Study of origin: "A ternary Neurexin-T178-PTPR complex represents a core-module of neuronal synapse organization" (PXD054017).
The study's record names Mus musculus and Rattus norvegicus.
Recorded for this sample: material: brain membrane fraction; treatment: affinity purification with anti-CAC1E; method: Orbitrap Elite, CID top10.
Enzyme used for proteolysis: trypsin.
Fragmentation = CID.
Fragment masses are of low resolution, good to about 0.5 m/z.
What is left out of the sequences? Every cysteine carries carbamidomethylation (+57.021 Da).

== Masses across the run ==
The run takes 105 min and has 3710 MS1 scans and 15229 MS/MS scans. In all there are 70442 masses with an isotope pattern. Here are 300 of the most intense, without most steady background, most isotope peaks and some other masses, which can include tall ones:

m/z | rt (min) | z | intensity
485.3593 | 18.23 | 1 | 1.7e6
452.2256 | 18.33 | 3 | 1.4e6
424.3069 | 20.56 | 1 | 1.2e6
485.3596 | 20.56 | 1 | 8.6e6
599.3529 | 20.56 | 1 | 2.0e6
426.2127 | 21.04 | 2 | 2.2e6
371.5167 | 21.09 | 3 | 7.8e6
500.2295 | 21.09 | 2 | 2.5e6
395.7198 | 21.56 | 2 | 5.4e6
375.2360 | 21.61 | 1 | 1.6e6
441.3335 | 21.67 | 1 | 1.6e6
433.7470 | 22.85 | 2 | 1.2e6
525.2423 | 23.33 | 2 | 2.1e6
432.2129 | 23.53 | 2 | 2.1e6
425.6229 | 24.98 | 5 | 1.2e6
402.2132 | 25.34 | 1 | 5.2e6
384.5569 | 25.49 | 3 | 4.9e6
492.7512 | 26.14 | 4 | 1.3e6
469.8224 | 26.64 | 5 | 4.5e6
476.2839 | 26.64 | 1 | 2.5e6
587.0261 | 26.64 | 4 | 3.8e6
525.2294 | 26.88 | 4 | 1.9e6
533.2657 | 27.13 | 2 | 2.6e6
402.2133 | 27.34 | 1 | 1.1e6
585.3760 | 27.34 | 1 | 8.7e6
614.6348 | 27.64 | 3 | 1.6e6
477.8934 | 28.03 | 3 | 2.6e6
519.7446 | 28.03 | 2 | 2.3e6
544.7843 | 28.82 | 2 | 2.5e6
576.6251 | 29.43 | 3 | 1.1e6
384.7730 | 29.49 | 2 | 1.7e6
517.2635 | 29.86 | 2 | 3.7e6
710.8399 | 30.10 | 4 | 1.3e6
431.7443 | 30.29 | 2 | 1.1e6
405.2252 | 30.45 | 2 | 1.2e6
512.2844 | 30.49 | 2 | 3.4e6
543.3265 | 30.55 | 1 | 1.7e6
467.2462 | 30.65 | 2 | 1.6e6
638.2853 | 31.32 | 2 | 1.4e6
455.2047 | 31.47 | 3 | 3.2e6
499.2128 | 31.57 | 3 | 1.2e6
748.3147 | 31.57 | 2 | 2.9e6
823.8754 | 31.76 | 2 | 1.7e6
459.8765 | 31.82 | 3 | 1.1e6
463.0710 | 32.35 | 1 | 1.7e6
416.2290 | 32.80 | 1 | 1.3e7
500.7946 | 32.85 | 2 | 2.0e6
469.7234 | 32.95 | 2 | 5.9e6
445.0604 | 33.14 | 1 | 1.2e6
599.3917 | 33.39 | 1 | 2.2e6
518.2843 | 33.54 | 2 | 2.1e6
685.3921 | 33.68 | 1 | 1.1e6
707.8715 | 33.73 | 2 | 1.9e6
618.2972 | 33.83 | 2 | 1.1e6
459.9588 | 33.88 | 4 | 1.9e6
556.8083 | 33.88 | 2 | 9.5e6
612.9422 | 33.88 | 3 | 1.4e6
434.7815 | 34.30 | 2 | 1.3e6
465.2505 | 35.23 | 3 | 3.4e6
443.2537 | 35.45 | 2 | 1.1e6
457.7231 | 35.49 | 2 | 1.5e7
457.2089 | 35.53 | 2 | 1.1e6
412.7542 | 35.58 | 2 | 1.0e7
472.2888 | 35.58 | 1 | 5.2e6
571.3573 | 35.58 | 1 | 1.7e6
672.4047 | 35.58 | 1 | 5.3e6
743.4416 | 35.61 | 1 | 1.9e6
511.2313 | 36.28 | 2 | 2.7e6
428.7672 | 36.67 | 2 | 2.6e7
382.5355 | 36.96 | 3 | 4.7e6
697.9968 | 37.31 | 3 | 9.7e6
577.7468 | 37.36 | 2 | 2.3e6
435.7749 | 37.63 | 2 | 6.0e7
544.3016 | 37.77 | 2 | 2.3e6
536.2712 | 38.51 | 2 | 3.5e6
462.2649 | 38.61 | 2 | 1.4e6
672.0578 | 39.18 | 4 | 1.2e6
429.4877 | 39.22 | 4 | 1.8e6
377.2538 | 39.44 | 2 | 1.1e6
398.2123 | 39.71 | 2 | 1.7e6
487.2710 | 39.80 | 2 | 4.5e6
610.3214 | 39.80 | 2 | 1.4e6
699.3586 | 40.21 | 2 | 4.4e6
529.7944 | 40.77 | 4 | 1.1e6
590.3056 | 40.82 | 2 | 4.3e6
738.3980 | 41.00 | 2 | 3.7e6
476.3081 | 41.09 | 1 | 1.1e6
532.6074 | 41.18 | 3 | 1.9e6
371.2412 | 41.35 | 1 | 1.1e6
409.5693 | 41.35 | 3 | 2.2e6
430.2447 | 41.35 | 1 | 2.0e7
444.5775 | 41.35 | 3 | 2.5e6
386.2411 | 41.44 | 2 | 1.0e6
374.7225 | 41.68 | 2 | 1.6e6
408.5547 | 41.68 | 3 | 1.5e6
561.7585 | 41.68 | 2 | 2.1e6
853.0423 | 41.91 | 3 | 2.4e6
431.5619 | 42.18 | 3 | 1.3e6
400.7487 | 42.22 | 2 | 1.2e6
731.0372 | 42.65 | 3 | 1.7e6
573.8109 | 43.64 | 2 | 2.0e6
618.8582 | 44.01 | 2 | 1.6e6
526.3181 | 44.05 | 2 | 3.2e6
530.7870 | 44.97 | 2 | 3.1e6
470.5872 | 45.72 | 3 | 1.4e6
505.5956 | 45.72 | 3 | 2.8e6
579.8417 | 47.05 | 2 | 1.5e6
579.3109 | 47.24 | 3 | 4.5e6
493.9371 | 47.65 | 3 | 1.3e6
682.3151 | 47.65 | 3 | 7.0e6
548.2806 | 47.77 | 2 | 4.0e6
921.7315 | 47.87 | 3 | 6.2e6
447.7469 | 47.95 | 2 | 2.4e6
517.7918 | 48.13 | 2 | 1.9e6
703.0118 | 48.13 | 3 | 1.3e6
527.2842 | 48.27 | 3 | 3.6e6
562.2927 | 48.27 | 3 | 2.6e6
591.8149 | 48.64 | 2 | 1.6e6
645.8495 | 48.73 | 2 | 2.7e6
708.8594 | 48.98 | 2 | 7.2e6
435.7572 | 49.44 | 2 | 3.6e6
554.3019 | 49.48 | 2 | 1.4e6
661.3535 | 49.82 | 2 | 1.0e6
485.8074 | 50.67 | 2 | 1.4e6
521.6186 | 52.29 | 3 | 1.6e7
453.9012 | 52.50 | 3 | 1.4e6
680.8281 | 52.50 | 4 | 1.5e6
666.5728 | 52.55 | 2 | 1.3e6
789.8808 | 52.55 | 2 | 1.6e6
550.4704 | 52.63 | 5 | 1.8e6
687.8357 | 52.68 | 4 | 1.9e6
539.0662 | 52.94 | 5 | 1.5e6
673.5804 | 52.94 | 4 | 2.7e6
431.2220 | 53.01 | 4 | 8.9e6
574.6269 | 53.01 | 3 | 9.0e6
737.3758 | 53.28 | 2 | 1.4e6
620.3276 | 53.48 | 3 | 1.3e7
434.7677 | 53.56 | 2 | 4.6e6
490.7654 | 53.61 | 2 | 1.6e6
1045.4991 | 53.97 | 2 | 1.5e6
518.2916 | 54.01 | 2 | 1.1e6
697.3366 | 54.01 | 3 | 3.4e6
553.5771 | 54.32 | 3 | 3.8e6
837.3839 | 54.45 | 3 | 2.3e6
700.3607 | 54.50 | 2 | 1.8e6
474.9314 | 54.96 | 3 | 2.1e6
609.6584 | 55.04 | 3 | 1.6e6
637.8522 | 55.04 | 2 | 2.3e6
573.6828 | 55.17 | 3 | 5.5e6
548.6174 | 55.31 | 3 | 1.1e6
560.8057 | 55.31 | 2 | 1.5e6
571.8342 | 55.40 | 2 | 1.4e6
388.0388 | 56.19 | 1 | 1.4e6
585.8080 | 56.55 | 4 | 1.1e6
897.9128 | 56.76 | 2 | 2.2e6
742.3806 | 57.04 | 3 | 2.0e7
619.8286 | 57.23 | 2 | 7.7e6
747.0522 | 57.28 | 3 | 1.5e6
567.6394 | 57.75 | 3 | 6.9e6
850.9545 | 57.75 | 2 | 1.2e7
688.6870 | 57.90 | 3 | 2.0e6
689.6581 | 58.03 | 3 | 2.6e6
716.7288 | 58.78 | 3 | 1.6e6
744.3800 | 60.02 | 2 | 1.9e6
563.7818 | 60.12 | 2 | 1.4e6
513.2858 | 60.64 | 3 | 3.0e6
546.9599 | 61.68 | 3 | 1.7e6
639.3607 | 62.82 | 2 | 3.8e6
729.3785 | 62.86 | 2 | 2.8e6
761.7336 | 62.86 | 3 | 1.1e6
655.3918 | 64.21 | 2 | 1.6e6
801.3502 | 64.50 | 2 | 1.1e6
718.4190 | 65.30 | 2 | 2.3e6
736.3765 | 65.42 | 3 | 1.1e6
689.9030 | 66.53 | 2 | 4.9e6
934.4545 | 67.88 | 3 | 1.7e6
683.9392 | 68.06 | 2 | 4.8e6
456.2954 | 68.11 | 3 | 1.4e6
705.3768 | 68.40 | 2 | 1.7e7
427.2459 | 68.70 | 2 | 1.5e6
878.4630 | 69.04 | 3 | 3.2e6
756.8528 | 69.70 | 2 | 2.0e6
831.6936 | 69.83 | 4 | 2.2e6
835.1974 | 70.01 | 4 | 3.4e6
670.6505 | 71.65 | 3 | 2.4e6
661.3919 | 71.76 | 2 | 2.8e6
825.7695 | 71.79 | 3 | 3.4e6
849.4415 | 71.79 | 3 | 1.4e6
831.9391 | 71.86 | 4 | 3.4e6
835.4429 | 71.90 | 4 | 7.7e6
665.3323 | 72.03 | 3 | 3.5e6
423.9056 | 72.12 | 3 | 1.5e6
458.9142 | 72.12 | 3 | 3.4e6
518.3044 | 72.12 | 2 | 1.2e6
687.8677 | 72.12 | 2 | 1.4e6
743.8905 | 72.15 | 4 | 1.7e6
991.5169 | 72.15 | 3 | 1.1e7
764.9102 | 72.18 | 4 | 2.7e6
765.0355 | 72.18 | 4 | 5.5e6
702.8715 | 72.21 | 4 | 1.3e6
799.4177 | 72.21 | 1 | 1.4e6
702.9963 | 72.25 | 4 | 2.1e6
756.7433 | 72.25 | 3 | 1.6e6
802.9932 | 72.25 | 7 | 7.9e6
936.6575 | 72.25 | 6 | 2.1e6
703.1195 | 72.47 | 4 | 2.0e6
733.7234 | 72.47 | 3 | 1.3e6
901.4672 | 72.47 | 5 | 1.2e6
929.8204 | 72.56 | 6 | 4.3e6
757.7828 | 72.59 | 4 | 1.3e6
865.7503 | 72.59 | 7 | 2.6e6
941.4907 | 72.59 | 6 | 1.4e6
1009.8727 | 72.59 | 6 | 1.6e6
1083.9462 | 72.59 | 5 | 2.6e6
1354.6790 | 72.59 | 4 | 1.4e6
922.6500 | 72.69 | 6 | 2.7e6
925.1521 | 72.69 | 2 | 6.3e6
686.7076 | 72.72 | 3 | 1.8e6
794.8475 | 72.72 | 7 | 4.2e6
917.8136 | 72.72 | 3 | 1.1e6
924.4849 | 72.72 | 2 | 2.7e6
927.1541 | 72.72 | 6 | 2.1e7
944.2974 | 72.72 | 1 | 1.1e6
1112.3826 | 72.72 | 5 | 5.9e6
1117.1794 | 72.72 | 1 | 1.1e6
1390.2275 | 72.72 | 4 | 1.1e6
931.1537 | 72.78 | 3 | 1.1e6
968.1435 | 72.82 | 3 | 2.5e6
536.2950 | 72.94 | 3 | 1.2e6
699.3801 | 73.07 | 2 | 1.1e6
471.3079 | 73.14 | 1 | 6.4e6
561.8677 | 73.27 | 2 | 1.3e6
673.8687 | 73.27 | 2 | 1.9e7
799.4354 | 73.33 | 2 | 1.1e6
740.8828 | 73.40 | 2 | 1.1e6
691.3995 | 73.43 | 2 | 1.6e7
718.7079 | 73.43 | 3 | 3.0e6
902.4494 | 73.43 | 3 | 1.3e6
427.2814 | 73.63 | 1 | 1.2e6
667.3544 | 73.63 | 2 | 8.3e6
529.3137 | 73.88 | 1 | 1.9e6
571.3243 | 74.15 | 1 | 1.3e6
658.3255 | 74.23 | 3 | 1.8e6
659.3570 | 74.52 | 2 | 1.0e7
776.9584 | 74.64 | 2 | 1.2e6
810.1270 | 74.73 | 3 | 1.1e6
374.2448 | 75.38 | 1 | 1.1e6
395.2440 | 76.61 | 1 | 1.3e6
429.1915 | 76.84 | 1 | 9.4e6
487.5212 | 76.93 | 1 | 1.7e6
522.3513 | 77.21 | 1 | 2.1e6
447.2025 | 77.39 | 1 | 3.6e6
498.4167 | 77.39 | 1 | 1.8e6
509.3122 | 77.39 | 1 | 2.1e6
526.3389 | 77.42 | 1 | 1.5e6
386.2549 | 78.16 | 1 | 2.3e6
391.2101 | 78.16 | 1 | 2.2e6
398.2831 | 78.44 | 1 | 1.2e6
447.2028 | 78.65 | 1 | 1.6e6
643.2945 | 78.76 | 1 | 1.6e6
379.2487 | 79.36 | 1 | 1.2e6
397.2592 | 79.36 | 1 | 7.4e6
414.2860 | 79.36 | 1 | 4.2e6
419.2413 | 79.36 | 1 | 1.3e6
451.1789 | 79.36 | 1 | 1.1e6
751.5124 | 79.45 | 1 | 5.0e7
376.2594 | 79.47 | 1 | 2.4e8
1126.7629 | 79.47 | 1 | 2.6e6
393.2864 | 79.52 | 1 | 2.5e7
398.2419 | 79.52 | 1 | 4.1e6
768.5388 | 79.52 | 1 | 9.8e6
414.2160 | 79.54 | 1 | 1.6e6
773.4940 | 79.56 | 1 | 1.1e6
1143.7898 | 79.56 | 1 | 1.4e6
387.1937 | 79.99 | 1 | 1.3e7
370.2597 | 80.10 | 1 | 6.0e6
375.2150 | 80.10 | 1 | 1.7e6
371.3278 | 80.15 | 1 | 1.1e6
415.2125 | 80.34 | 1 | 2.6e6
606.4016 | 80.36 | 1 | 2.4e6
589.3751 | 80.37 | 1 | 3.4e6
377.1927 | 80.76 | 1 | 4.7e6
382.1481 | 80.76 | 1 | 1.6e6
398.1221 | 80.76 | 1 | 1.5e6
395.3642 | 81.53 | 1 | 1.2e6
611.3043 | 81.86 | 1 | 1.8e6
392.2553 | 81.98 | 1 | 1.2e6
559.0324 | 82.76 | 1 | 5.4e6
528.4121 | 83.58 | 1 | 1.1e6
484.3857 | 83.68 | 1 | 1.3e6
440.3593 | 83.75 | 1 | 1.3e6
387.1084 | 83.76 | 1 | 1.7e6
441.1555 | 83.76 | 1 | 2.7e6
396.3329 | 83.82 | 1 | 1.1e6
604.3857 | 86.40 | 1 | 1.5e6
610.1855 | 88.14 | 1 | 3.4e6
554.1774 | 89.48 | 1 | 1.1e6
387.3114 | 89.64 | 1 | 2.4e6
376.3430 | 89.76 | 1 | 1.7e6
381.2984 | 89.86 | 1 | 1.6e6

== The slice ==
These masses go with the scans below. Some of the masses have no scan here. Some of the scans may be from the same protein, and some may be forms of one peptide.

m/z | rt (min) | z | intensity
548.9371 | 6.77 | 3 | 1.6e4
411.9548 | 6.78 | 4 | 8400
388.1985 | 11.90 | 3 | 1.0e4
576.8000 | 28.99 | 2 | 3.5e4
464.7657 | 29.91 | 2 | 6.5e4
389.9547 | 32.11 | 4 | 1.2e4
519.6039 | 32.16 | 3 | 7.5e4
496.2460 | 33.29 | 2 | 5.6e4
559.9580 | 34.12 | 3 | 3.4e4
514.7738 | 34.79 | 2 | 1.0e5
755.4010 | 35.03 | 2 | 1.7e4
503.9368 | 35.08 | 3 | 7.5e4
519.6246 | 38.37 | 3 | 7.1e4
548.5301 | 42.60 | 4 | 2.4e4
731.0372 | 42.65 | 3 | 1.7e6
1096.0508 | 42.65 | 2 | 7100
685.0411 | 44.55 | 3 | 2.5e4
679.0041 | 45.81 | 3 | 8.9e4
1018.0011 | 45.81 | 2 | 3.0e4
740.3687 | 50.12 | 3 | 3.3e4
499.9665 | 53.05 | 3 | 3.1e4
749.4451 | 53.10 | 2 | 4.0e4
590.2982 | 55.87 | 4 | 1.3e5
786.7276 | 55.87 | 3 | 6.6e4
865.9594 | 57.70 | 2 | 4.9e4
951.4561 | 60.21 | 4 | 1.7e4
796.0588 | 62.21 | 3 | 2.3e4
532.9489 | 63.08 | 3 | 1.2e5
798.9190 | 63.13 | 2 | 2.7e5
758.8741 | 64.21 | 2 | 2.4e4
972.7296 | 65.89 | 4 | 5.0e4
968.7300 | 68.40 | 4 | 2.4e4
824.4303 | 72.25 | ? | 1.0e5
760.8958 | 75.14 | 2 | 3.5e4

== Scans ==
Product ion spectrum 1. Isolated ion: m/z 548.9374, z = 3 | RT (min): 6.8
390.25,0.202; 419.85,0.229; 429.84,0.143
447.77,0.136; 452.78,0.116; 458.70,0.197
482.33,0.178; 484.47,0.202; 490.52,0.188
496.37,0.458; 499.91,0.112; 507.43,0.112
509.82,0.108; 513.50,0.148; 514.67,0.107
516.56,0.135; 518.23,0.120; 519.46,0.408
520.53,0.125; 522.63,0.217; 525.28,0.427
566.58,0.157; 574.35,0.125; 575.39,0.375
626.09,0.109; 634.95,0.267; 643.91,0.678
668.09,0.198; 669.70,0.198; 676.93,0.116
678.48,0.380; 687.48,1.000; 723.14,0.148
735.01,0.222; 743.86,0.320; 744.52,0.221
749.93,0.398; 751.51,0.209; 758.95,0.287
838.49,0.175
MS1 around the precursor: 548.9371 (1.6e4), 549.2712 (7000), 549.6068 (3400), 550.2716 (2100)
Labelled peaks:
y7 751.51
y8 +S 838.49
y8 2+ 419.85
y11 2+ +SSH 575.39
y12 2+ +H 643.91
y13 2+ +S 687.48
y14 2+ +L 743.86
b5 496.37
b9 2+ 447.77
b15 2+ 749.93
Best match: ASLSHSSHSSQSSSKK (prob. 90%)
From: Calcium-activated potassium channel subunit alpha-1 (Kcnma1, Q08460, Mus musculus)

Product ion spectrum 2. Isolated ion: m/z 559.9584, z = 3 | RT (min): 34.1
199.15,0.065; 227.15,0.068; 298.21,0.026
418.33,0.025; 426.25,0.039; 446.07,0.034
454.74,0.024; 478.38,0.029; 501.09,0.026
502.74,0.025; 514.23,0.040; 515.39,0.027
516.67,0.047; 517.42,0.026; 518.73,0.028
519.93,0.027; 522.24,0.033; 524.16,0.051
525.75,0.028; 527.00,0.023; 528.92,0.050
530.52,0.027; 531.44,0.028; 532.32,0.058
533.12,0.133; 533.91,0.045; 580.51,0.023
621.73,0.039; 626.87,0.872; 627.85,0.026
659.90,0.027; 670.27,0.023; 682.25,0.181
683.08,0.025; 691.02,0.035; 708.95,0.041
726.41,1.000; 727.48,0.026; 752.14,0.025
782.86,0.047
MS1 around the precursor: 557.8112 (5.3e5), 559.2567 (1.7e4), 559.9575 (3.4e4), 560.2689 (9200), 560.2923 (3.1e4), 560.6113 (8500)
Labelled peaks:
y11 2+ 626.87
y12 2+ +Q 691.02
y13 2+ +A 726.41
y14 2+ +L 782.86
b2 +LL 227.15
b3 +A 298.21
b4 +Q 426.25
a2 199.15
y12-NH3 2+ or y12-H2O 2+ 682.25
Best match: LLAQPAENHEELSAR (prob. 99%)
From: Protein unc-80 homolog (Unc80, Q8BLN6, Mus musculus)

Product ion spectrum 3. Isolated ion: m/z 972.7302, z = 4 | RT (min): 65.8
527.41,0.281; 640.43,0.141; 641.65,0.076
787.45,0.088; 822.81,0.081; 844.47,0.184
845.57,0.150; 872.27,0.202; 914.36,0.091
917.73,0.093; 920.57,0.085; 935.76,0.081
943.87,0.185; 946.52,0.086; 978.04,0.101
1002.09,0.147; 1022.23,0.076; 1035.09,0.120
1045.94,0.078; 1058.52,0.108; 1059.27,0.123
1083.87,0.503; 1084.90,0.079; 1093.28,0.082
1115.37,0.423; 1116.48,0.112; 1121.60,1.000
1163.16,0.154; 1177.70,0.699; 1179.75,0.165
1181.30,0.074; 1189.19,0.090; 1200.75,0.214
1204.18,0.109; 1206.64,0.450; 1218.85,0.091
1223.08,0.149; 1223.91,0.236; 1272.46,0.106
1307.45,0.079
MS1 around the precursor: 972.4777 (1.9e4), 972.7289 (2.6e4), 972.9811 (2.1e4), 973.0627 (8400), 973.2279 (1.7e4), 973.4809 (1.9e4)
Labelled peaks:
y5 527.41
y6 +L 640.43
y7 +M(ox) 787.45
y8 +G 844.47
y20 2+ 1059.27
b14 2+ 822.81
b17 2+ +QCA 1002.09
b19 2+ +LL 1115.37
b20 2+ +E 1179.75
b22 2+ +AN 1272.46
b23 3+ +A 872.27
b29 3+ 1083.87
b30 3+ +L 1121.60
b32 3+ +PA 1177.70
y18 2+ or y9 943.87
Best match: HVLALPDEEAWRPQ(deam)QCALLEANASDEVGM(ox)LPASPR (prob. 35%); else HVLALPDEEAWRPQQ(deam)CALLEANASDEVGM(ox)LPASPR (prob. 30%); else HVLALPDEEAWRPQQCALLEANASDEVGM(ox)LPASPR as its M+1 isotope (prob. 15%); else anything else (prob. 20%)
From: Voltage-dependent R-type calcium channel subunit alpha (Cacna1e, A0A571BF18, Mus musculus), if the peptide is right

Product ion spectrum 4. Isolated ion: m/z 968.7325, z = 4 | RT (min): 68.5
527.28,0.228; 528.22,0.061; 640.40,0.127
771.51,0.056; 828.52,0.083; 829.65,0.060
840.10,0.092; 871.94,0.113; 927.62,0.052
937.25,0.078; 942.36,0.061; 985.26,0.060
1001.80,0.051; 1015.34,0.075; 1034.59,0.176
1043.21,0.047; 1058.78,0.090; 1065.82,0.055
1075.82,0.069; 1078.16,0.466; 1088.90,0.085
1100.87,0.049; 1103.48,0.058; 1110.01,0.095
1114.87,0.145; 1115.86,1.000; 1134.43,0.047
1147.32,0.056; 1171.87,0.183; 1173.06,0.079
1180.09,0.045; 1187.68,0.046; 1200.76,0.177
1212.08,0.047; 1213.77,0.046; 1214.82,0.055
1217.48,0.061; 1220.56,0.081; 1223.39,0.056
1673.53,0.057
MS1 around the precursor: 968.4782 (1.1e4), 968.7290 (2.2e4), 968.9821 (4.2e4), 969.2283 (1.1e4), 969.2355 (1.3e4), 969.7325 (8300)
Labelled peaks:
y5 527.28
y6 +L 640.40
y7 +M 771.51
y8 +G 828.52
y9 +V 927.62
b10 1075.82
b17 2+ 1001.80
b19 2+ +LL 1114.87
b21 2+ +EA 1214.82
b23 3+ +NA 871.94
b27 3+ 1015.34
b28 3+ +G 1034.59
b29 3+ +M 1078.16
b33 3+ 1200.76
b32 3+ or y11 1171.87
y5 13C 528.22
Best match: HVLALPDEEAWRPQQCALLEANASDEVGMLPASPR as its M+1 isotope (prob. 80%); else anything else (prob. 20%)
From: Voltage-dependent R-type calcium channel subunit alpha (Cacna1e, A0A571BF18, Mus musculus), if the peptide is right

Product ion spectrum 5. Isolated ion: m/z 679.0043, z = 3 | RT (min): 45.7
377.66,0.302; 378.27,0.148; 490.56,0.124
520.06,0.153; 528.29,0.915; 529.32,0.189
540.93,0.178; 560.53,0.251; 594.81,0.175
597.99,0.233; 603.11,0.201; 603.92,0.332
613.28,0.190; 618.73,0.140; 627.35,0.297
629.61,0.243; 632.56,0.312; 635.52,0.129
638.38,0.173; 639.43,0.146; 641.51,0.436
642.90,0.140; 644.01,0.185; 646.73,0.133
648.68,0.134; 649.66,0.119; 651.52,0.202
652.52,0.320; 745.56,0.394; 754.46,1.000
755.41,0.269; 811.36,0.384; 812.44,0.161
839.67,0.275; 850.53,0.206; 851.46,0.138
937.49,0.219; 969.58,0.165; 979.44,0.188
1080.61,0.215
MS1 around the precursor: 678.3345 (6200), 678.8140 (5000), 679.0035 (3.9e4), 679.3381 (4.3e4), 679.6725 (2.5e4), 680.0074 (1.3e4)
Labelled peaks:
y6 528.29
y8 +PE 754.46
y8 2+ 377.66
y14 2+ 613.28
b6 651.52
b7 +C 811.36
b9 +PA 979.44
b10 +T 1080.61
b10 2+ 540.93
b12 2+ +GG 597.99
b13 2+ +S 641.51
b11-H2O 2+ 560.53
b13-H2O 2+ 632.56
b15-H2O 2+ 745.56
y6 13C 529.32
y8 13C 755.41
b7 13C 812.44
Best match: LPEPTLCPATGGSPEPGAAGR (prob. 90%)
From: Voltage-dependent R-type calcium channel subunit alpha (Cacna1e, A0A571BF18, Mus musculus)

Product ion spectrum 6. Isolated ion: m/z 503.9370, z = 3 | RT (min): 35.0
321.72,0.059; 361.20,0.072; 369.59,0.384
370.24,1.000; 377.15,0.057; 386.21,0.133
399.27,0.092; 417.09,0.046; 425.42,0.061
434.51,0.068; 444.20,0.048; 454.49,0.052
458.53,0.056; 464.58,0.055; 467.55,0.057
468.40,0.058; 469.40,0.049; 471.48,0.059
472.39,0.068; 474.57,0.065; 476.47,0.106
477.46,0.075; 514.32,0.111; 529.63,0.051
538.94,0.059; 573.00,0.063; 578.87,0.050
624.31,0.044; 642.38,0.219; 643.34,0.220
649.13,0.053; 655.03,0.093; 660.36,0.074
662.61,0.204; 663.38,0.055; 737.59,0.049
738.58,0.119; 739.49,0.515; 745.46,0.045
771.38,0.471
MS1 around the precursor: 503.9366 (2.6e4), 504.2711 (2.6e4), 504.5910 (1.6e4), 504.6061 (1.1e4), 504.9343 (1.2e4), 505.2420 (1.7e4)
Labelled peaks:
y6 642.38
y6 2+ 321.72
y7 +P 739.49
y7 2+ 370.24
b3 +RLE 399.27
b4 +D 514.32
b5 +E 643.34
b6 +Q 771.38
b6 2+ 386.21
Best match: RLEDEQPPTLSPK (prob. 99%)
From: Calcium-activated potassium channel subunit alpha-1 (Kcnma1, Q08460, Mus musculus)

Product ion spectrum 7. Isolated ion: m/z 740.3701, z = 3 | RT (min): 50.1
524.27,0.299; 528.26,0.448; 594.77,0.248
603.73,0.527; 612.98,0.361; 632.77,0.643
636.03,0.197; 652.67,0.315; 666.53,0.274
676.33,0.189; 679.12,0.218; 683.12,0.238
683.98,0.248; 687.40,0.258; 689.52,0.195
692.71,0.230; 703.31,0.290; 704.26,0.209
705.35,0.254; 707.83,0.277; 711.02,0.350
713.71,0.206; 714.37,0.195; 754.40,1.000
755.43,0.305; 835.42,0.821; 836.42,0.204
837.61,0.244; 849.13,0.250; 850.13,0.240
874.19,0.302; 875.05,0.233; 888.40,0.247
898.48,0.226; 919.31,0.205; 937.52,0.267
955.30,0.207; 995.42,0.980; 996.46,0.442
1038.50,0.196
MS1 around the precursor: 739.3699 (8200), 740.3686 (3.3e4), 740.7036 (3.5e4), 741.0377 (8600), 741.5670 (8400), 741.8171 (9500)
Labelled peaks:
y6 528.26
y8 +PE 754.40
y10 +GS 898.48
y14 2+ 612.98
y15 2+ +C 692.71
b4 524.27
b7 +PTL 835.42
b8 +C 995.42
b11 2+ +PAT 632.77
y12-H2O 1038.50
b6-NH3 705.35
y8 13C 755.43
b7 13C 836.42
b8 13C 996.46
Best match: (fo)-RLPEPTLCPATGGSPEPGAAGR (prob. 35%); else anything else (prob. 65%)
From: Voltage-dependent R-type calcium channel subunit alpha (Cacna1e, A0A571BF18, Mus musculus), if the peptide is right

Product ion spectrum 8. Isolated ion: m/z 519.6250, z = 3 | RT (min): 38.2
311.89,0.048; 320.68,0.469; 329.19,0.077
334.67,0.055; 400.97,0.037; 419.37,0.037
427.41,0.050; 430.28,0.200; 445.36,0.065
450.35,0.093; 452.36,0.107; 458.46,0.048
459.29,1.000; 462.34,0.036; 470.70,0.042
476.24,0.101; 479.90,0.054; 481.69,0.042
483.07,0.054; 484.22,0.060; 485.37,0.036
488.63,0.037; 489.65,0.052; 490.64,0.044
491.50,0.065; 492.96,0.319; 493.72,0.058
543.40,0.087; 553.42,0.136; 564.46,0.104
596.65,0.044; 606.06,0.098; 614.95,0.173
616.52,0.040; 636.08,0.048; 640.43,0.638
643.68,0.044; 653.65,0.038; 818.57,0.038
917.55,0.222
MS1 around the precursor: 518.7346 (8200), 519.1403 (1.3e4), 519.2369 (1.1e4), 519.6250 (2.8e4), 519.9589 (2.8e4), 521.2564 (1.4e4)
Labelled peaks:
y3 +GPR 329.19
y4 +T 430.28
y5 +I 543.40
y6 +P 640.43
y6 2+ 320.68
y9 2+ +PDV 476.24
y11 2+ +PG 553.42
b4 452.36
b8 818.57
b9 +V 917.55
b9 2+ 459.29
b11 2+ +PI 564.46
b12 2+ +T 614.95
b9-H2O 2+ 450.35
b12-H2O 2+ 606.06
Best match: RPPTPGPDVPITGPR (prob. 99%)
From: Proline rich 36 (Prr36, E9PV26, Mus musculus)

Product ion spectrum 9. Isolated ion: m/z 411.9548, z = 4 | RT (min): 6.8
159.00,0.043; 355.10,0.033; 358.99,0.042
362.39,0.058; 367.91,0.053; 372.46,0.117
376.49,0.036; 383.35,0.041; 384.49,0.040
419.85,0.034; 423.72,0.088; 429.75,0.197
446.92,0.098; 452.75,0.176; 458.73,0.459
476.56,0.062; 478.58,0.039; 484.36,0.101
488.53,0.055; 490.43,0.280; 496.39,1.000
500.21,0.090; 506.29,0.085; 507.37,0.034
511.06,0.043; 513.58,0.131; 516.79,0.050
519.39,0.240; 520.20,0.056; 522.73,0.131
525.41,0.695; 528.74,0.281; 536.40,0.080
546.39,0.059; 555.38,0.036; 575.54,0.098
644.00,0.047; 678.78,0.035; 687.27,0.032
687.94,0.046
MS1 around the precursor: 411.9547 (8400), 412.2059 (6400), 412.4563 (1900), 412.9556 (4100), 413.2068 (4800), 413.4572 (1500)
Same neutral mass as scan 1, at another charge and at about the same time. Shared peaks include scan 1's b5, y8 2+, y11 2+ and y12 2+.
Labelled peaks:
y3 +SKK 362.39
y5 +SS 536.40
y8 2+ +SSQ 419.85
y9 2+ +H 488.53
y11 2+ +SS 575.54
y12 2+ +H 644.00
y12 3+ 429.75
y13 3+ +S 458.73
y15 3+ +SL 525.41
b5 496.39
Best match: ASLSHSSHSSQSSSKK (prob. 99%)
From: Calcium-activated potassium channel subunit alpha-1 (Kcnma1, Q08460, Mus musculus)

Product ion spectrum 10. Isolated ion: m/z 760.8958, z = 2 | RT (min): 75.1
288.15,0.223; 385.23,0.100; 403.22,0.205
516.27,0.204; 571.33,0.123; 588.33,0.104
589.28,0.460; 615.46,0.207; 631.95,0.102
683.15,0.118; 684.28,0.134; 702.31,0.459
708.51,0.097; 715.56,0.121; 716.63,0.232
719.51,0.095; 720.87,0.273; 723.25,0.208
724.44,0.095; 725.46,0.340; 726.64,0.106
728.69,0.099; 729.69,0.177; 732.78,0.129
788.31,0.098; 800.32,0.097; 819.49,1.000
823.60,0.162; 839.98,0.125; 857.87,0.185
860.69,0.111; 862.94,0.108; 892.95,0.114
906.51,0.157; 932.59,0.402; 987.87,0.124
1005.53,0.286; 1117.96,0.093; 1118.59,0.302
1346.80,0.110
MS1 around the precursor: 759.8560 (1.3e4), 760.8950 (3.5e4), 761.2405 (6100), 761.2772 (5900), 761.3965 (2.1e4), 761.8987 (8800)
Labelled peaks:
y2 +LR 288.15
y3 +D 403.22
y4 +L 516.27
y5 +V 615.46
y7 +GF 819.49
y8 +L 932.59
y11 2+ +CGL 631.95
b5 589.28
b6 +L 702.31
b8 +GF 906.51
b9 +V 1005.53
b10 +L 1118.59
b12 +DL 1346.80
y3-H2O 385.23
b5-H2O 571.33
b6-H2O 684.28
Best match: (fo)-TECGLLGFVLDLR (prob. 80%); else T(fo)ECGLLGFVLDLR (prob. 5%)
Localization is not certain.
From: Plasma membrane calcium-transporting ATPase 2 (Atp2b2, Q9R0K7, Mus musculus)

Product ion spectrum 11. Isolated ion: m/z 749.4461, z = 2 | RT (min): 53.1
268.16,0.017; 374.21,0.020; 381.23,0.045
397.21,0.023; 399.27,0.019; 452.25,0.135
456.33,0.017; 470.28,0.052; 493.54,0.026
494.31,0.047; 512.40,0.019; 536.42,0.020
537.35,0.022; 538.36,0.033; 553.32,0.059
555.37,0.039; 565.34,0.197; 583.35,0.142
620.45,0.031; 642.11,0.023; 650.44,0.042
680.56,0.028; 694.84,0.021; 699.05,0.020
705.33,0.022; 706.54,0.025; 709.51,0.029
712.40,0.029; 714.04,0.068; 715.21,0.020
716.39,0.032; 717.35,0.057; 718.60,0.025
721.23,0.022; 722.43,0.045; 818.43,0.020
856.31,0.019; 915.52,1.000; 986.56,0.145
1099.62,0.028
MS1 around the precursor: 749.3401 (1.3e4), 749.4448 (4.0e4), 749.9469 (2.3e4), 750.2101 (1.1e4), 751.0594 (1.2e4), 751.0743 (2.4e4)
Labelled peaks:
y4 456.33
y5 +P 553.32
y6 +P 650.44
y7 2+ +P 374.21
y8 +A 818.43
y9 +P 915.52
y10 +A 986.56
y11 +L 1099.62
b4 399.27
b5 +L 512.40
b6 +A 583.35
b7 +P 680.56
b4-H2O 381.23
b5-H2O 494.31
b6-H2O 565.34
a6 555.37
Best match: LTLALAPAPPPPPSR (prob. 99%)
From: Proline rich 36 (Prr36, E9PV26, Mus musculus)

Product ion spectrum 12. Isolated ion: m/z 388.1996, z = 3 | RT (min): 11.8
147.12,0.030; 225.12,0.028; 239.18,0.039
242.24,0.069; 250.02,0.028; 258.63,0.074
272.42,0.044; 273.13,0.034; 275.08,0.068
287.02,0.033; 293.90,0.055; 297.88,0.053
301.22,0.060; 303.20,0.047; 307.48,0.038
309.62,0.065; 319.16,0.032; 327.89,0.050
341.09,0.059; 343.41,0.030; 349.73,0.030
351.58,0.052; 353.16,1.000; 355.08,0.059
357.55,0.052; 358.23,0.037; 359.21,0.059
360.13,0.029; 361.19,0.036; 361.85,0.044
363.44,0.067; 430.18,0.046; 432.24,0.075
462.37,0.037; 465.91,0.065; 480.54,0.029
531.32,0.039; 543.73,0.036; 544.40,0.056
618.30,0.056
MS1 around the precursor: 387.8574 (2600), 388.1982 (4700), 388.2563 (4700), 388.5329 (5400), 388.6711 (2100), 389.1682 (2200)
Labelled peaks:
y5 531.32
y6 +S 618.30
y7 2+ +S 353.16
Best match: DSRVSSATPSR (prob. 30%); else anything else (prob. 70%)
From: Coiled-coil domain containing 166 (Ccdc166, S4R181, Mus musculus), if the peptide is right

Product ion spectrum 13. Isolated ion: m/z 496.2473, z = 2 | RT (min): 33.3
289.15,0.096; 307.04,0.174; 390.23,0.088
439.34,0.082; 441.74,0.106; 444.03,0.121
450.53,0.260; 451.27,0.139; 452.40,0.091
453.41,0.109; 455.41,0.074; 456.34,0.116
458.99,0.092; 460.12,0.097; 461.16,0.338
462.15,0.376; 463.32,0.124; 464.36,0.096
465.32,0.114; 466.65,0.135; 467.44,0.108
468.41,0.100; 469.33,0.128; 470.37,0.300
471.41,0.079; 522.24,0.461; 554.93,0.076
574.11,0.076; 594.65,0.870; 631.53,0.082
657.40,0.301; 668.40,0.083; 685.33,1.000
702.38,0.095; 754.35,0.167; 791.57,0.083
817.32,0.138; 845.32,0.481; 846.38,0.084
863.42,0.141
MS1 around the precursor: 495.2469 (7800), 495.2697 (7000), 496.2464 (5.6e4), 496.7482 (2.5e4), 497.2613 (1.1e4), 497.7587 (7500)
Labelled peaks:
y2 +CK 307.04
y3 +Y 470.37
b4 522.24
b5 +Y 685.33
b6 +C 845.32
y2-H2O 289.15
a6 or y6-H2O 817.32
y3 13C 471.41
b6 13C 846.38
Best match: RAFFYCK (prob. 95%)
From: Calcium-activated potassium channel subunit alpha-1 (Kcnma1, Q08460, Mus musculus)

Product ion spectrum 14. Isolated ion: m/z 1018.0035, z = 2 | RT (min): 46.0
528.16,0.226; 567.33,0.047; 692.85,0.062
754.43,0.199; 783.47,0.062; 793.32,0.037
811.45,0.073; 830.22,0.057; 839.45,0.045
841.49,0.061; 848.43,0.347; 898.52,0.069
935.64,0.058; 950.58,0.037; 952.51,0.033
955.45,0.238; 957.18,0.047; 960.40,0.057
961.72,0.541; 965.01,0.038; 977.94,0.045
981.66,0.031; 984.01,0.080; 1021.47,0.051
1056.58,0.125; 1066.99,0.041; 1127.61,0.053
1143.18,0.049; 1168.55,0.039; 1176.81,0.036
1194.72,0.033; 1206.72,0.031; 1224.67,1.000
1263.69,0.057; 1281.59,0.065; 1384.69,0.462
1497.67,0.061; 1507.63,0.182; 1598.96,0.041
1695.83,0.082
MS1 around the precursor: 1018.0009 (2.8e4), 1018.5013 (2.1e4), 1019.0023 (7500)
The same neutral mass as scan 5, at another charge and at about the same time. Shared peaks include scan 5's b7, y6 and y8.
Labelled peaks:
y6 528.16
y8 +PE 754.43
y9 +S 841.49
y10 +G 898.52
y11 +G 955.45
y12 +T 1056.58
y13 +A 1127.61
y14 +P 1224.67
y15 +C 1384.69
y15 2+ 692.85
y16 +L 1497.67
y18 +PT 1695.83
y18 2+ 848.43
y20 2+ +PE 961.72
b7 811.45
b12 1194.72
b13 +S 1281.59
b15 +PE 1507.63
y14-H2O 1206.72
y18-H2O 2+ 839.45
y20-H2O 2+ 952.51
b7-H2O 793.32
b13-H2O 1263.69
a7 783.47
Best match: LPEPTLCPATGGSPEPGAAGR (prob. 99%)
From: Voltage-dependent R-type calcium channel subunit alpha (Cacna1e, A0A571BF18, Mus musculus)

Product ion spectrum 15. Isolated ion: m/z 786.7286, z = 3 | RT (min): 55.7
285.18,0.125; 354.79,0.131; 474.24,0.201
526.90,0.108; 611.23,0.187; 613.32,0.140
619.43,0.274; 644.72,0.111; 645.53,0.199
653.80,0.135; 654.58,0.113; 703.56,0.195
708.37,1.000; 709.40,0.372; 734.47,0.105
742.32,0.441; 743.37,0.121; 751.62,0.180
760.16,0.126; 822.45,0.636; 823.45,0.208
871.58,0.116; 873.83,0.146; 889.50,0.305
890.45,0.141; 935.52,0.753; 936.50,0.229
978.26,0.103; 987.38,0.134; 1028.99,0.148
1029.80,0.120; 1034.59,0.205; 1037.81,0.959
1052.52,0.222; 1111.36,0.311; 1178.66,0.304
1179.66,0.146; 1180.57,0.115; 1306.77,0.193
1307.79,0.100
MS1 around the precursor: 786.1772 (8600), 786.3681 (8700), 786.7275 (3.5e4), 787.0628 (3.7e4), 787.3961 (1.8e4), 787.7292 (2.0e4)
Labelled peaks:
y4 474.24
y5 +H 611.23
y6 +P 708.37
y6 2+ 354.79
y7 +N 822.45
y8 +L 935.52
y9 +V 1034.59
y11 +GS 1178.66
y12 +Q 1306.77
y17 2+ 987.38
y18 2+ +T 1037.81
y19 2+ +F 1111.36
b2 +HF 285.18
b5 +TQV 613.32
b6 +E 742.32
b7 +F 889.50
b8 +Y 1052.52
b8 2+ 526.90
b10 2+ +QG 619.43
b12-H2O 2+ 703.56
y12 2+ or b11-H2O 2+ 653.80
y18-NH3 2+ or y18-H2O 2+ 1028.99
y6 13C 709.40
b6 13C 743.37
y7 13C 823.45
b7 13C 890.45
y8 13C 936.50
y11 13C 1179.66
y12 13C 1307.79
Best match: HFTQVEFYQGSVLNPHDLAR (prob. 99%)
From: Calcium-activated potassium channel subunit alpha-1 (Kcnma1, Q08460, Mus musculus)

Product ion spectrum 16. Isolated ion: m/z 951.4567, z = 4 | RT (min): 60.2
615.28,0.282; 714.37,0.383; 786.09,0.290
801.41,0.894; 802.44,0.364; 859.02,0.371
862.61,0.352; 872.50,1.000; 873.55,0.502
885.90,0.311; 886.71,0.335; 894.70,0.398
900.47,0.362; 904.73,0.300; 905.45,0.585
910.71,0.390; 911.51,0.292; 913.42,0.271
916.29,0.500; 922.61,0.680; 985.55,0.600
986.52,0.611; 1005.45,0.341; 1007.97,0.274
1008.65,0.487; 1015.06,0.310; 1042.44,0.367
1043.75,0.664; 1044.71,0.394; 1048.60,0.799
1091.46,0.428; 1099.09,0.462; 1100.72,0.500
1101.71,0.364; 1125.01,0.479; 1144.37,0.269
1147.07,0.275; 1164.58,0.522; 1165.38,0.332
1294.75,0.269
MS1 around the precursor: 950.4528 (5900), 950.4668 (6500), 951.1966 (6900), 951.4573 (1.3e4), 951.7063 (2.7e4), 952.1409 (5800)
Labelled peaks:
y5 615.28
y6 +V 714.37
y7 +S 801.41
y8 +A 872.50
y9 +L 985.55
y10 +D 1100.72
y12 +GH 1294.75
y19 2+ 1043.75
y21 2+ +NQ 1164.58
y23 3+ +EK 862.61
y26 3+ +WIE 1005.45
b14 2+ 859.02
b17 2+ or y18 2+ 1007.97
y7 13C 802.44
y8 13C 873.55
y10 13C 1101.71
Best match: DADETKEWIEEKNQALNTDNYGHDLASVQALQR as its M+1 isotope (prob. 75%); else anything else (prob. 25%)
From: Spectrin alpha chain, non-erythrocytic 1 (Sptan1, P16546, Mus musculus), if the peptide is right

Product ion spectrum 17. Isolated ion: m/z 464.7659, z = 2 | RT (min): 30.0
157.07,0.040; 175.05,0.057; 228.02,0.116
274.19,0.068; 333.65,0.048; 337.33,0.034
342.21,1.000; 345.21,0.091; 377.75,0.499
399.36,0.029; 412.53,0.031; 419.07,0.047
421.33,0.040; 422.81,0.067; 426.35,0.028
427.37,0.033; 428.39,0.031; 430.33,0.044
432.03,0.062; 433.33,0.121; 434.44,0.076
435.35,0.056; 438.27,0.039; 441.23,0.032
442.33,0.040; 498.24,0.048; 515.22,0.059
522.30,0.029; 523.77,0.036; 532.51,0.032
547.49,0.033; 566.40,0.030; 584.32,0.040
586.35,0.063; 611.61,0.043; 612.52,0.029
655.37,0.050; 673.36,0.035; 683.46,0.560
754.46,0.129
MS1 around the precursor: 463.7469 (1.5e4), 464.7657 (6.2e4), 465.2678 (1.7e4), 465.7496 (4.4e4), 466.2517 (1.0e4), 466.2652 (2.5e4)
Labelled peaks:
y2 +VR 274.19
y3 +A 345.21
y5 +QL 586.35
y6 +P 683.46
y6 2+ 342.21
y7 2+ +A 377.75
b6 584.32
b7 +A 655.37
b3-H2O 228.02
y7 or b8 754.46
Best match: SSAPQLAVR (prob. 99%)
From: Proline rich 36 (Prr36, E9PV26, Mus musculus)

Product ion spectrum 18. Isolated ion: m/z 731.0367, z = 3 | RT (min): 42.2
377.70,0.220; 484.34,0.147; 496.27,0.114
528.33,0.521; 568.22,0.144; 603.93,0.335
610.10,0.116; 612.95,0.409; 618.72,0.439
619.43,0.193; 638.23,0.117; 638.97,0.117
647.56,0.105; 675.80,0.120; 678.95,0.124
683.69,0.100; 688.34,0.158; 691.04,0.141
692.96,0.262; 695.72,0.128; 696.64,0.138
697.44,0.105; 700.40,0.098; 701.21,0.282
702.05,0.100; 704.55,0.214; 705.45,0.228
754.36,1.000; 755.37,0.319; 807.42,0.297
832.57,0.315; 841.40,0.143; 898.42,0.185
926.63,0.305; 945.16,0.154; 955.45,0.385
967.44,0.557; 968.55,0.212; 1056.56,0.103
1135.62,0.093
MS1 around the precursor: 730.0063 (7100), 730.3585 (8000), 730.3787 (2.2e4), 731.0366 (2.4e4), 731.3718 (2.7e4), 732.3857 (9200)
Compared with scan 14, the neutral mass is about 156.10 Da heavier. Recurring here: scan 14's y6, y8, y9, y10, y11, y12 and y15 2+. Shifted by that mass: scan 14's b7 to 967.44 (b8 here).
Labelled peaks:
y6 528.33
y8 +PE 754.36
y8 2+ 377.70
y9 +S 841.40
y10 +G 898.42
y11 +G 955.45
y12 +T 1056.56
y14 2+ +PA 612.95
y15 2+ +C 692.96
b4 496.27
b7 +PTL 807.42
b8 +C 967.44
b8 2+ 484.34
b10 +PA 1135.62
b10 2+ 568.22
b11 2+ +T 618.72
b12 2+ +G 647.56
b13 2+ +G 675.80
b16 2+ +SPE 832.57
b19 2+ +PGA 945.16
y14-H2O 2+ 603.93
y8 13C 755.37
b8 13C 968.55
Best match: RLPEPTLCPATGGSPEPGAAGR (prob. 90%)
From: Voltage-dependent R-type calcium channel subunit alpha (Cacna1e, A0A571BF18, Mus musculus)

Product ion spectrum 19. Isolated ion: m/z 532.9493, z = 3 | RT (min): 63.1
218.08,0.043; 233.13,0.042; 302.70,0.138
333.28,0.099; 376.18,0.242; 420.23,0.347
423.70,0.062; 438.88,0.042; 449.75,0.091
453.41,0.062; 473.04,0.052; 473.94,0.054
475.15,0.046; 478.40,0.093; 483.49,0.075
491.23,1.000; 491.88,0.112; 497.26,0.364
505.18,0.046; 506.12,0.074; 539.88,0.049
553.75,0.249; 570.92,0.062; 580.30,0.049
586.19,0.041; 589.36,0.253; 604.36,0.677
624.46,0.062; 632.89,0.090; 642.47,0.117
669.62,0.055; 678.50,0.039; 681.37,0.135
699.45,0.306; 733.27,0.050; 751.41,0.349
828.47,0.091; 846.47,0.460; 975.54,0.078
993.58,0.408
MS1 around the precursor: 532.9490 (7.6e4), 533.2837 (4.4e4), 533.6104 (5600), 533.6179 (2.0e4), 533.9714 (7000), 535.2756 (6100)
Labelled peaks:
y2 +AK 218.08
y3 +D 333.28
y4 +S 420.23
y5 +A 491.23
y6 +I 604.36
y6 2+ 302.70
y7 +F 751.41
y7 2+ 376.18
y8 2+ +F 449.75
y9 2+ +G 478.40
y13 2+ 678.50
b6 642.47
b7 +G 699.45
b8 +F 846.47
b8 2+ 423.70
b9 +F 993.58
b9 2+ 497.26
b10 2+ +I 553.75
b11 2+ +A 589.36
b12 2+ +S 632.89
b8-H2O 828.47
b9-H2O 975.54
b11-H2O 2+ 580.30
b7-H2O or b13-H2O 2+ 681.37
Best match: IQEGTLGFFIASDAK (prob. 99%)
From: Calcium-activated potassium channel subunit alpha-1 (Kcnma1, Q08460, Mus musculus)

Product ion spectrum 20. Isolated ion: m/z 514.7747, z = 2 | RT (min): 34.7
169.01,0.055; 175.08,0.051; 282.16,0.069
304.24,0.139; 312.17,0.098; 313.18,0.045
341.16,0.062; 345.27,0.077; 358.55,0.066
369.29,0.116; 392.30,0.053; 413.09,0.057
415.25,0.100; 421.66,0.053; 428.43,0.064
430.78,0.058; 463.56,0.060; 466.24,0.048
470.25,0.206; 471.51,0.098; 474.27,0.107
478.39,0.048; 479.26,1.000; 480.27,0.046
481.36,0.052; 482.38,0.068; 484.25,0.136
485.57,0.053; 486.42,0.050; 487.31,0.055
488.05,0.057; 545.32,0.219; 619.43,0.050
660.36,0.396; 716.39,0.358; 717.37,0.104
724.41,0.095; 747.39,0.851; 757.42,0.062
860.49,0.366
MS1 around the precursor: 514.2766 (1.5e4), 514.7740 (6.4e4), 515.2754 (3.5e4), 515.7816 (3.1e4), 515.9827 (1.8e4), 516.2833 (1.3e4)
Labelled peaks:
y1 +R 175.08
y3 +LG 345.27
y4 +E 474.27
y5 +A 545.32
y6 +D 660.36
y7 +S 747.39
y8 +L 860.49
y8 2+ 430.78
y9 2+ +P 479.26
b2 +AP 169.01
b3 +L 282.16
b4 +S 369.29
b5 +D 484.25
y9-H2O 2+ 470.25
b5-H2O 466.24
a4 341.16
Best match: APLSDAELGR (prob. 99%)
From: Proline rich 36 (Prr36, E9PV26, Mus musculus)

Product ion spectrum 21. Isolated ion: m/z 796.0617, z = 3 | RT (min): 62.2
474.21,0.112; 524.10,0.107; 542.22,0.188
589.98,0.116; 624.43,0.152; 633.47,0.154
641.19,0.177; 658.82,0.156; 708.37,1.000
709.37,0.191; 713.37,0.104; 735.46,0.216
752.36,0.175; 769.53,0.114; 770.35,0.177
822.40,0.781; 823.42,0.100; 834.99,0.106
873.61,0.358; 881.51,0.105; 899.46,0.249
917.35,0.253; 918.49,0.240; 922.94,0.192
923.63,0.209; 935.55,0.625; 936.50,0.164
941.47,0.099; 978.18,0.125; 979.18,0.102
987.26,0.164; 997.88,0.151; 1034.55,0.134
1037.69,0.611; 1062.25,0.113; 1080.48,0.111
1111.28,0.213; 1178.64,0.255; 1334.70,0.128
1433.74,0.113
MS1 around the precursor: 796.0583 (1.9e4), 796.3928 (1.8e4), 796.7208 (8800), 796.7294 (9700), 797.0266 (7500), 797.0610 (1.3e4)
Compared with scan 15, this peptide measures about 28.00 Da heavier. Recurring here: that scan's y6, y7, y8, y9, y11, y17 2+, y18 2+ and y19 2+. Shifted by that mass, divided by the ion's charge: scan 15's b5 to 641.19, b6 to 770.35, b7 to 917.35, b8 to 1080.48, b10 2+ to 633.47.
Labelled peaks:
y4 474.21
y6 +PH 708.37
y7 +N 822.40
y8 +L 935.55
y9 +V 1034.55
y11 +GS 1178.64
y11 2+ 589.98
y13 2+ +YQ 735.46
y15 2+ +EF 873.61
y16 2+ +V 922.94
y17 2+ +Q 987.26
y18 2+ +T 1037.69
y19 2+ +F 1111.28
b4 542.22
b5 +V 641.19
b6 +E 770.35
b7 +F 917.35
b8 +Y 1080.48
b10 2+ +QG 633.47
y17-H2O 2+ 978.18
b6-H2O 752.36
b7-H2O 899.46
b10-H2O 2+ 624.43
y6 13C 709.37
y7 13C 823.42
y8 13C 936.50
Best match: (fo)-HFTQVEFYQGSVLNPHDLAR (prob. 85%); else anything else (prob. 15%)
From: Calcium-activated potassium channel subunit alpha-1 (Kcnma1, Q08460, Mus musculus)

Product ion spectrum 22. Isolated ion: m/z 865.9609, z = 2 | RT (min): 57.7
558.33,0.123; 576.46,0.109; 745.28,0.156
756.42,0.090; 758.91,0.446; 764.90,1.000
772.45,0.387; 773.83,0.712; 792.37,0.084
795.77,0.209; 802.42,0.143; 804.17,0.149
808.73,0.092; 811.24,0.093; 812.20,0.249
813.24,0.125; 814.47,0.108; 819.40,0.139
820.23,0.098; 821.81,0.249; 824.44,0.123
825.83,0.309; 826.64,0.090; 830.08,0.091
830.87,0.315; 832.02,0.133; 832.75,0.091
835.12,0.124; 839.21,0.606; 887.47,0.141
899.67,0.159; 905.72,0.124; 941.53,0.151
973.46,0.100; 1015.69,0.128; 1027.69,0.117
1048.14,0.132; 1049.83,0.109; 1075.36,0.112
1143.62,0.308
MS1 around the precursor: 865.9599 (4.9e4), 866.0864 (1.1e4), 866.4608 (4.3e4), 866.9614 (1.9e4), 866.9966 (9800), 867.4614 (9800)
Labelled peaks: no ion series assigned
Best match: unknown

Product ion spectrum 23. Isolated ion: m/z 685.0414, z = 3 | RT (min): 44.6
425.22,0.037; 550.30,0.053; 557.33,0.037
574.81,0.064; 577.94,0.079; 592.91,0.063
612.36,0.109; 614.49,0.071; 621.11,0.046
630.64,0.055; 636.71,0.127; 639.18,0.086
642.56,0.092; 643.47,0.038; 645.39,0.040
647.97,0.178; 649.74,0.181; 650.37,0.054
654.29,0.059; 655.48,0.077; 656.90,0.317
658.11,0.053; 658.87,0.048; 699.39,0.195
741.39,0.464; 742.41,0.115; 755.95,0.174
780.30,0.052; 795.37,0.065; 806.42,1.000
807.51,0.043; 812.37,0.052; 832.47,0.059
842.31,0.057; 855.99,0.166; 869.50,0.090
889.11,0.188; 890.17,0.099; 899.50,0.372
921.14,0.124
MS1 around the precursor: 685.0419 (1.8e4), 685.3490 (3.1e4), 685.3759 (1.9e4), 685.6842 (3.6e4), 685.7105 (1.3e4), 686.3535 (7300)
Labelled peaks:
y5 557.33
y7 +PS 741.39
y8 +A 812.37
y9 +G 869.50
y12 2+ +PTS 577.94
b6 642.56
b12 2+ 592.91
b14 2+ +GA 656.90
b13-H2O 2+ 612.36
b14-H2O 2+ 647.97
b9 or y19 2+ 899.50
b6 13C 643.47
y7 13C 742.41
Best match: RVLSADSLGPTSGAPSPAITR (prob. 90%)
From: Proline rich 36 (Prr36, E9PV26, Mus musculus)

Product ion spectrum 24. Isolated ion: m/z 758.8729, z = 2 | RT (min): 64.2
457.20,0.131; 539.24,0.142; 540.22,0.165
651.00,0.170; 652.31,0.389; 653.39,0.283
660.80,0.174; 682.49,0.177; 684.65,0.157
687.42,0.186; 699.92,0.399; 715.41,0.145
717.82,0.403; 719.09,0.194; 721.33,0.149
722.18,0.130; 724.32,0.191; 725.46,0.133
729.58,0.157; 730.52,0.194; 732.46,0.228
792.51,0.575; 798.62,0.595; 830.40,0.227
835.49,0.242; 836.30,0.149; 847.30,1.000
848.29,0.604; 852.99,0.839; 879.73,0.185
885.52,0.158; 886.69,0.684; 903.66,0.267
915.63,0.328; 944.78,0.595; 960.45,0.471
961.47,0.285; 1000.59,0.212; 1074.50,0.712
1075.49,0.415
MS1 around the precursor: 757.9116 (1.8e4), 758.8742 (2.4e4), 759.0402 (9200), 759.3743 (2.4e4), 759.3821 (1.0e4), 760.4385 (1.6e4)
Labelled peaks:
y3 +FYK 457.20
y5 +TE 687.42
y6 +C 847.30
y7 +I 960.45
y8 +N 1074.50
y10 2+ +LL 651.00
b7 830.40
b5-H2O 539.24
b5-NH3 540.22
y6 13C 848.29
y7 13C 961.47
y8 13C 1075.49
Best match: ESLLNICTEFYK (prob. 99%)
From: Protein unc-80 homolog (Unc80, Q8BLN6, Mus musculus)

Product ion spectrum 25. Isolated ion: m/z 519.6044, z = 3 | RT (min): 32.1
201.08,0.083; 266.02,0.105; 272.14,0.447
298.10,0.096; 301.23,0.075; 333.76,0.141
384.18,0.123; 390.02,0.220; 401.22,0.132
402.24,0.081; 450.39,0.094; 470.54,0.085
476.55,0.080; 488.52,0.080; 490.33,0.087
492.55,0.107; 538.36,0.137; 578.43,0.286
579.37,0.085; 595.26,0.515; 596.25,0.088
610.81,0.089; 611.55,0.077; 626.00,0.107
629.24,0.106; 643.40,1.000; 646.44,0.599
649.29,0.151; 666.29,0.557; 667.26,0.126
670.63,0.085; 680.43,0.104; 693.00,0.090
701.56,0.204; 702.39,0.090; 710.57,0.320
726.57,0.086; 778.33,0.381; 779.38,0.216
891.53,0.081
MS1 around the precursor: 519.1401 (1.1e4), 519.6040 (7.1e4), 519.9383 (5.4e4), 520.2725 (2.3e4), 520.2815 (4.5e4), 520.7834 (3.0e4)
Labelled peaks:
y2 +PR 272.14
y3 +E 401.22
y3 2+ 201.08
y4 +H 538.36
y5 +G 595.26
y6 +A 666.29
y6 2+ 333.76
y9 2+ +AEI 490.33
y11 2+ +LQ 610.81
y12 2+ +A 646.44
y13 2+ +Q 710.57
b2 +HQ 266.02
b6 649.29
b7 +E 778.33
b8 +I 891.53
b12 2+ 643.40
y3-NH3 384.18
b7 2+ or y7 2+ 390.02
y5 13C 596.25
y6 13C 667.26
Best match: HQALQAEIAGHEPR (prob. 99%)
From: Spectrin alpha chain, non-erythrocytic 1 (Sptan1, P16546, Mus musculus)

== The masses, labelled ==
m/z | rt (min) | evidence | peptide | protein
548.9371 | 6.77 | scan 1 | ASLSHSSHSSQSSSKK | Kcnma1
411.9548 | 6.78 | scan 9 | ASLSHSSHSSQSSSKK | Kcnma1
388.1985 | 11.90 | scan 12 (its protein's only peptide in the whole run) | DSRVSSATPSR (only a guess) | Ccdc166, if the peptide is right (rests on one peptide)
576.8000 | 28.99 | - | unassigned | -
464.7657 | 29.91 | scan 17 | SSAPQLAVR | Prr36
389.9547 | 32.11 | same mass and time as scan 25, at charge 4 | HQALQAEIAGHEPR | Sptan1
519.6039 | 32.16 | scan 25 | HQALQAEIAGHEPR | Sptan1
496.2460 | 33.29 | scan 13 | RAFFYCK | Kcnma1
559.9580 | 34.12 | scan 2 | LLAQPAENHEELSAR | Unc80
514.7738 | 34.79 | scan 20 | APLSDAELGR | Prr36
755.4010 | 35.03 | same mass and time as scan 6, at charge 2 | RLEDEQPPTLSPK | Kcnma1
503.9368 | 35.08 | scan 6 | RLEDEQPPTLSPK | Kcnma1
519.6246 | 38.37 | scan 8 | RPPTPGPDVPITGPR | Prr36
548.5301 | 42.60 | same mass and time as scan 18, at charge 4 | RLPEPTLCPATGGSPEPGAAGR | Cacna1e
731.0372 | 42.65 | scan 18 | RLPEPTLCPATGGSPEPGAAGR | Cacna1e
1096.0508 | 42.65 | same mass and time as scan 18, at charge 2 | RLPEPTLCPATGGSPEPGAAGR | Cacna1e
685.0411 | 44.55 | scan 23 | RVLSADSLGPTSGAPSPAITR | Prr36
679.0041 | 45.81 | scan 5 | LPEPTLCPATGGSPEPGAAGR | Cacna1e
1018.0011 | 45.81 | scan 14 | LPEPTLCPATGGSPEPGAAGR | Cacna1e
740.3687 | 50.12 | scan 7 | (fo)-RLPEPTLCPATGGSPEPGAAGR (only a guess) | Cacna1e, if the peptide is right
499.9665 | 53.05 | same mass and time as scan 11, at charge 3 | LTLALAPAPPPPPSR | Prr36
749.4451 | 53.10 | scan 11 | LTLALAPAPPPPPSR | Prr36
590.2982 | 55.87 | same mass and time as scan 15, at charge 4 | HFTQVEFYQGSVLNPHDLAR | Kcnma1
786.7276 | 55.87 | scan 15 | HFTQVEFYQGSVLNPHDLAR | Kcnma1
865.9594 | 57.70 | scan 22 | unassigned | -
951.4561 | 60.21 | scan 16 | DADETKEWIEEKNQALNTDNYGHDLASVQALQR as its M+1 isotope (uncertain) | Sptan1, if the peptide is right
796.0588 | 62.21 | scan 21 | (fo)-HFTQVEFYQGSVLNPHDLAR | Kcnma1
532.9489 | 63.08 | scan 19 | IQEGTLGFFIASDAK | Kcnma1
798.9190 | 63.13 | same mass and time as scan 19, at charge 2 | IQEGTLGFFIASDAK | Kcnma1
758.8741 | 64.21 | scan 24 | ESLLNICTEFYK | Unc80
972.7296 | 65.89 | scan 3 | HVLALPDEEAWRPQ(deam)QCALLEANASDEVGM(ox)LPASPR (only a guess) | Cacna1e, if the peptide is right
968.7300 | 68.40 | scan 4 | HVLALPDEEAWRPQQCALLEANASDEVGMLPASPR as its M+1 isotope (uncertain) | Cacna1e, if the peptide is right
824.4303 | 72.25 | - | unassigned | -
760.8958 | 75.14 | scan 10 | (fo)-TECGLLGFVLDLR (site uncertain) | Atp2b2

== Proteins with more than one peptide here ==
- Scans 1, 6, 9, 13, 15, 19 and 21: 5 peptides of Calcium-activated potassium channel subunit alpha-1 (Kcnma1, Q08460, Mus musculus). These scans cover residues 459-478, 658-672, 676-682, 701-713 and 1160-1175 of its 1209 residues.
- Scans 2 and 24: 2 peptides of Protein unc-80 homolog (Unc80, Q8BLN6, Mus musculus). These scans cover residues 2562-2573 and 2927-2941 of its 3326 residues.
- Scans 5, 14 and 18: 2 peptides of Voltage-dependent R-type calcium channel subunit alpha (Cacna1e, A0A571BF18, Mus musculus). These scans cover residues 13-34 of its 585 residues. Scans 3, 4 and 7 may belong here too.
- Scans 8, 11, 17, 20 and 23: 5 peptides of Proline rich 36 (Prr36, E9PV26, Mus musculus). These scans cover residues 194-214, 829-858, 915-923 and 1047-1056 of its 1098 residues.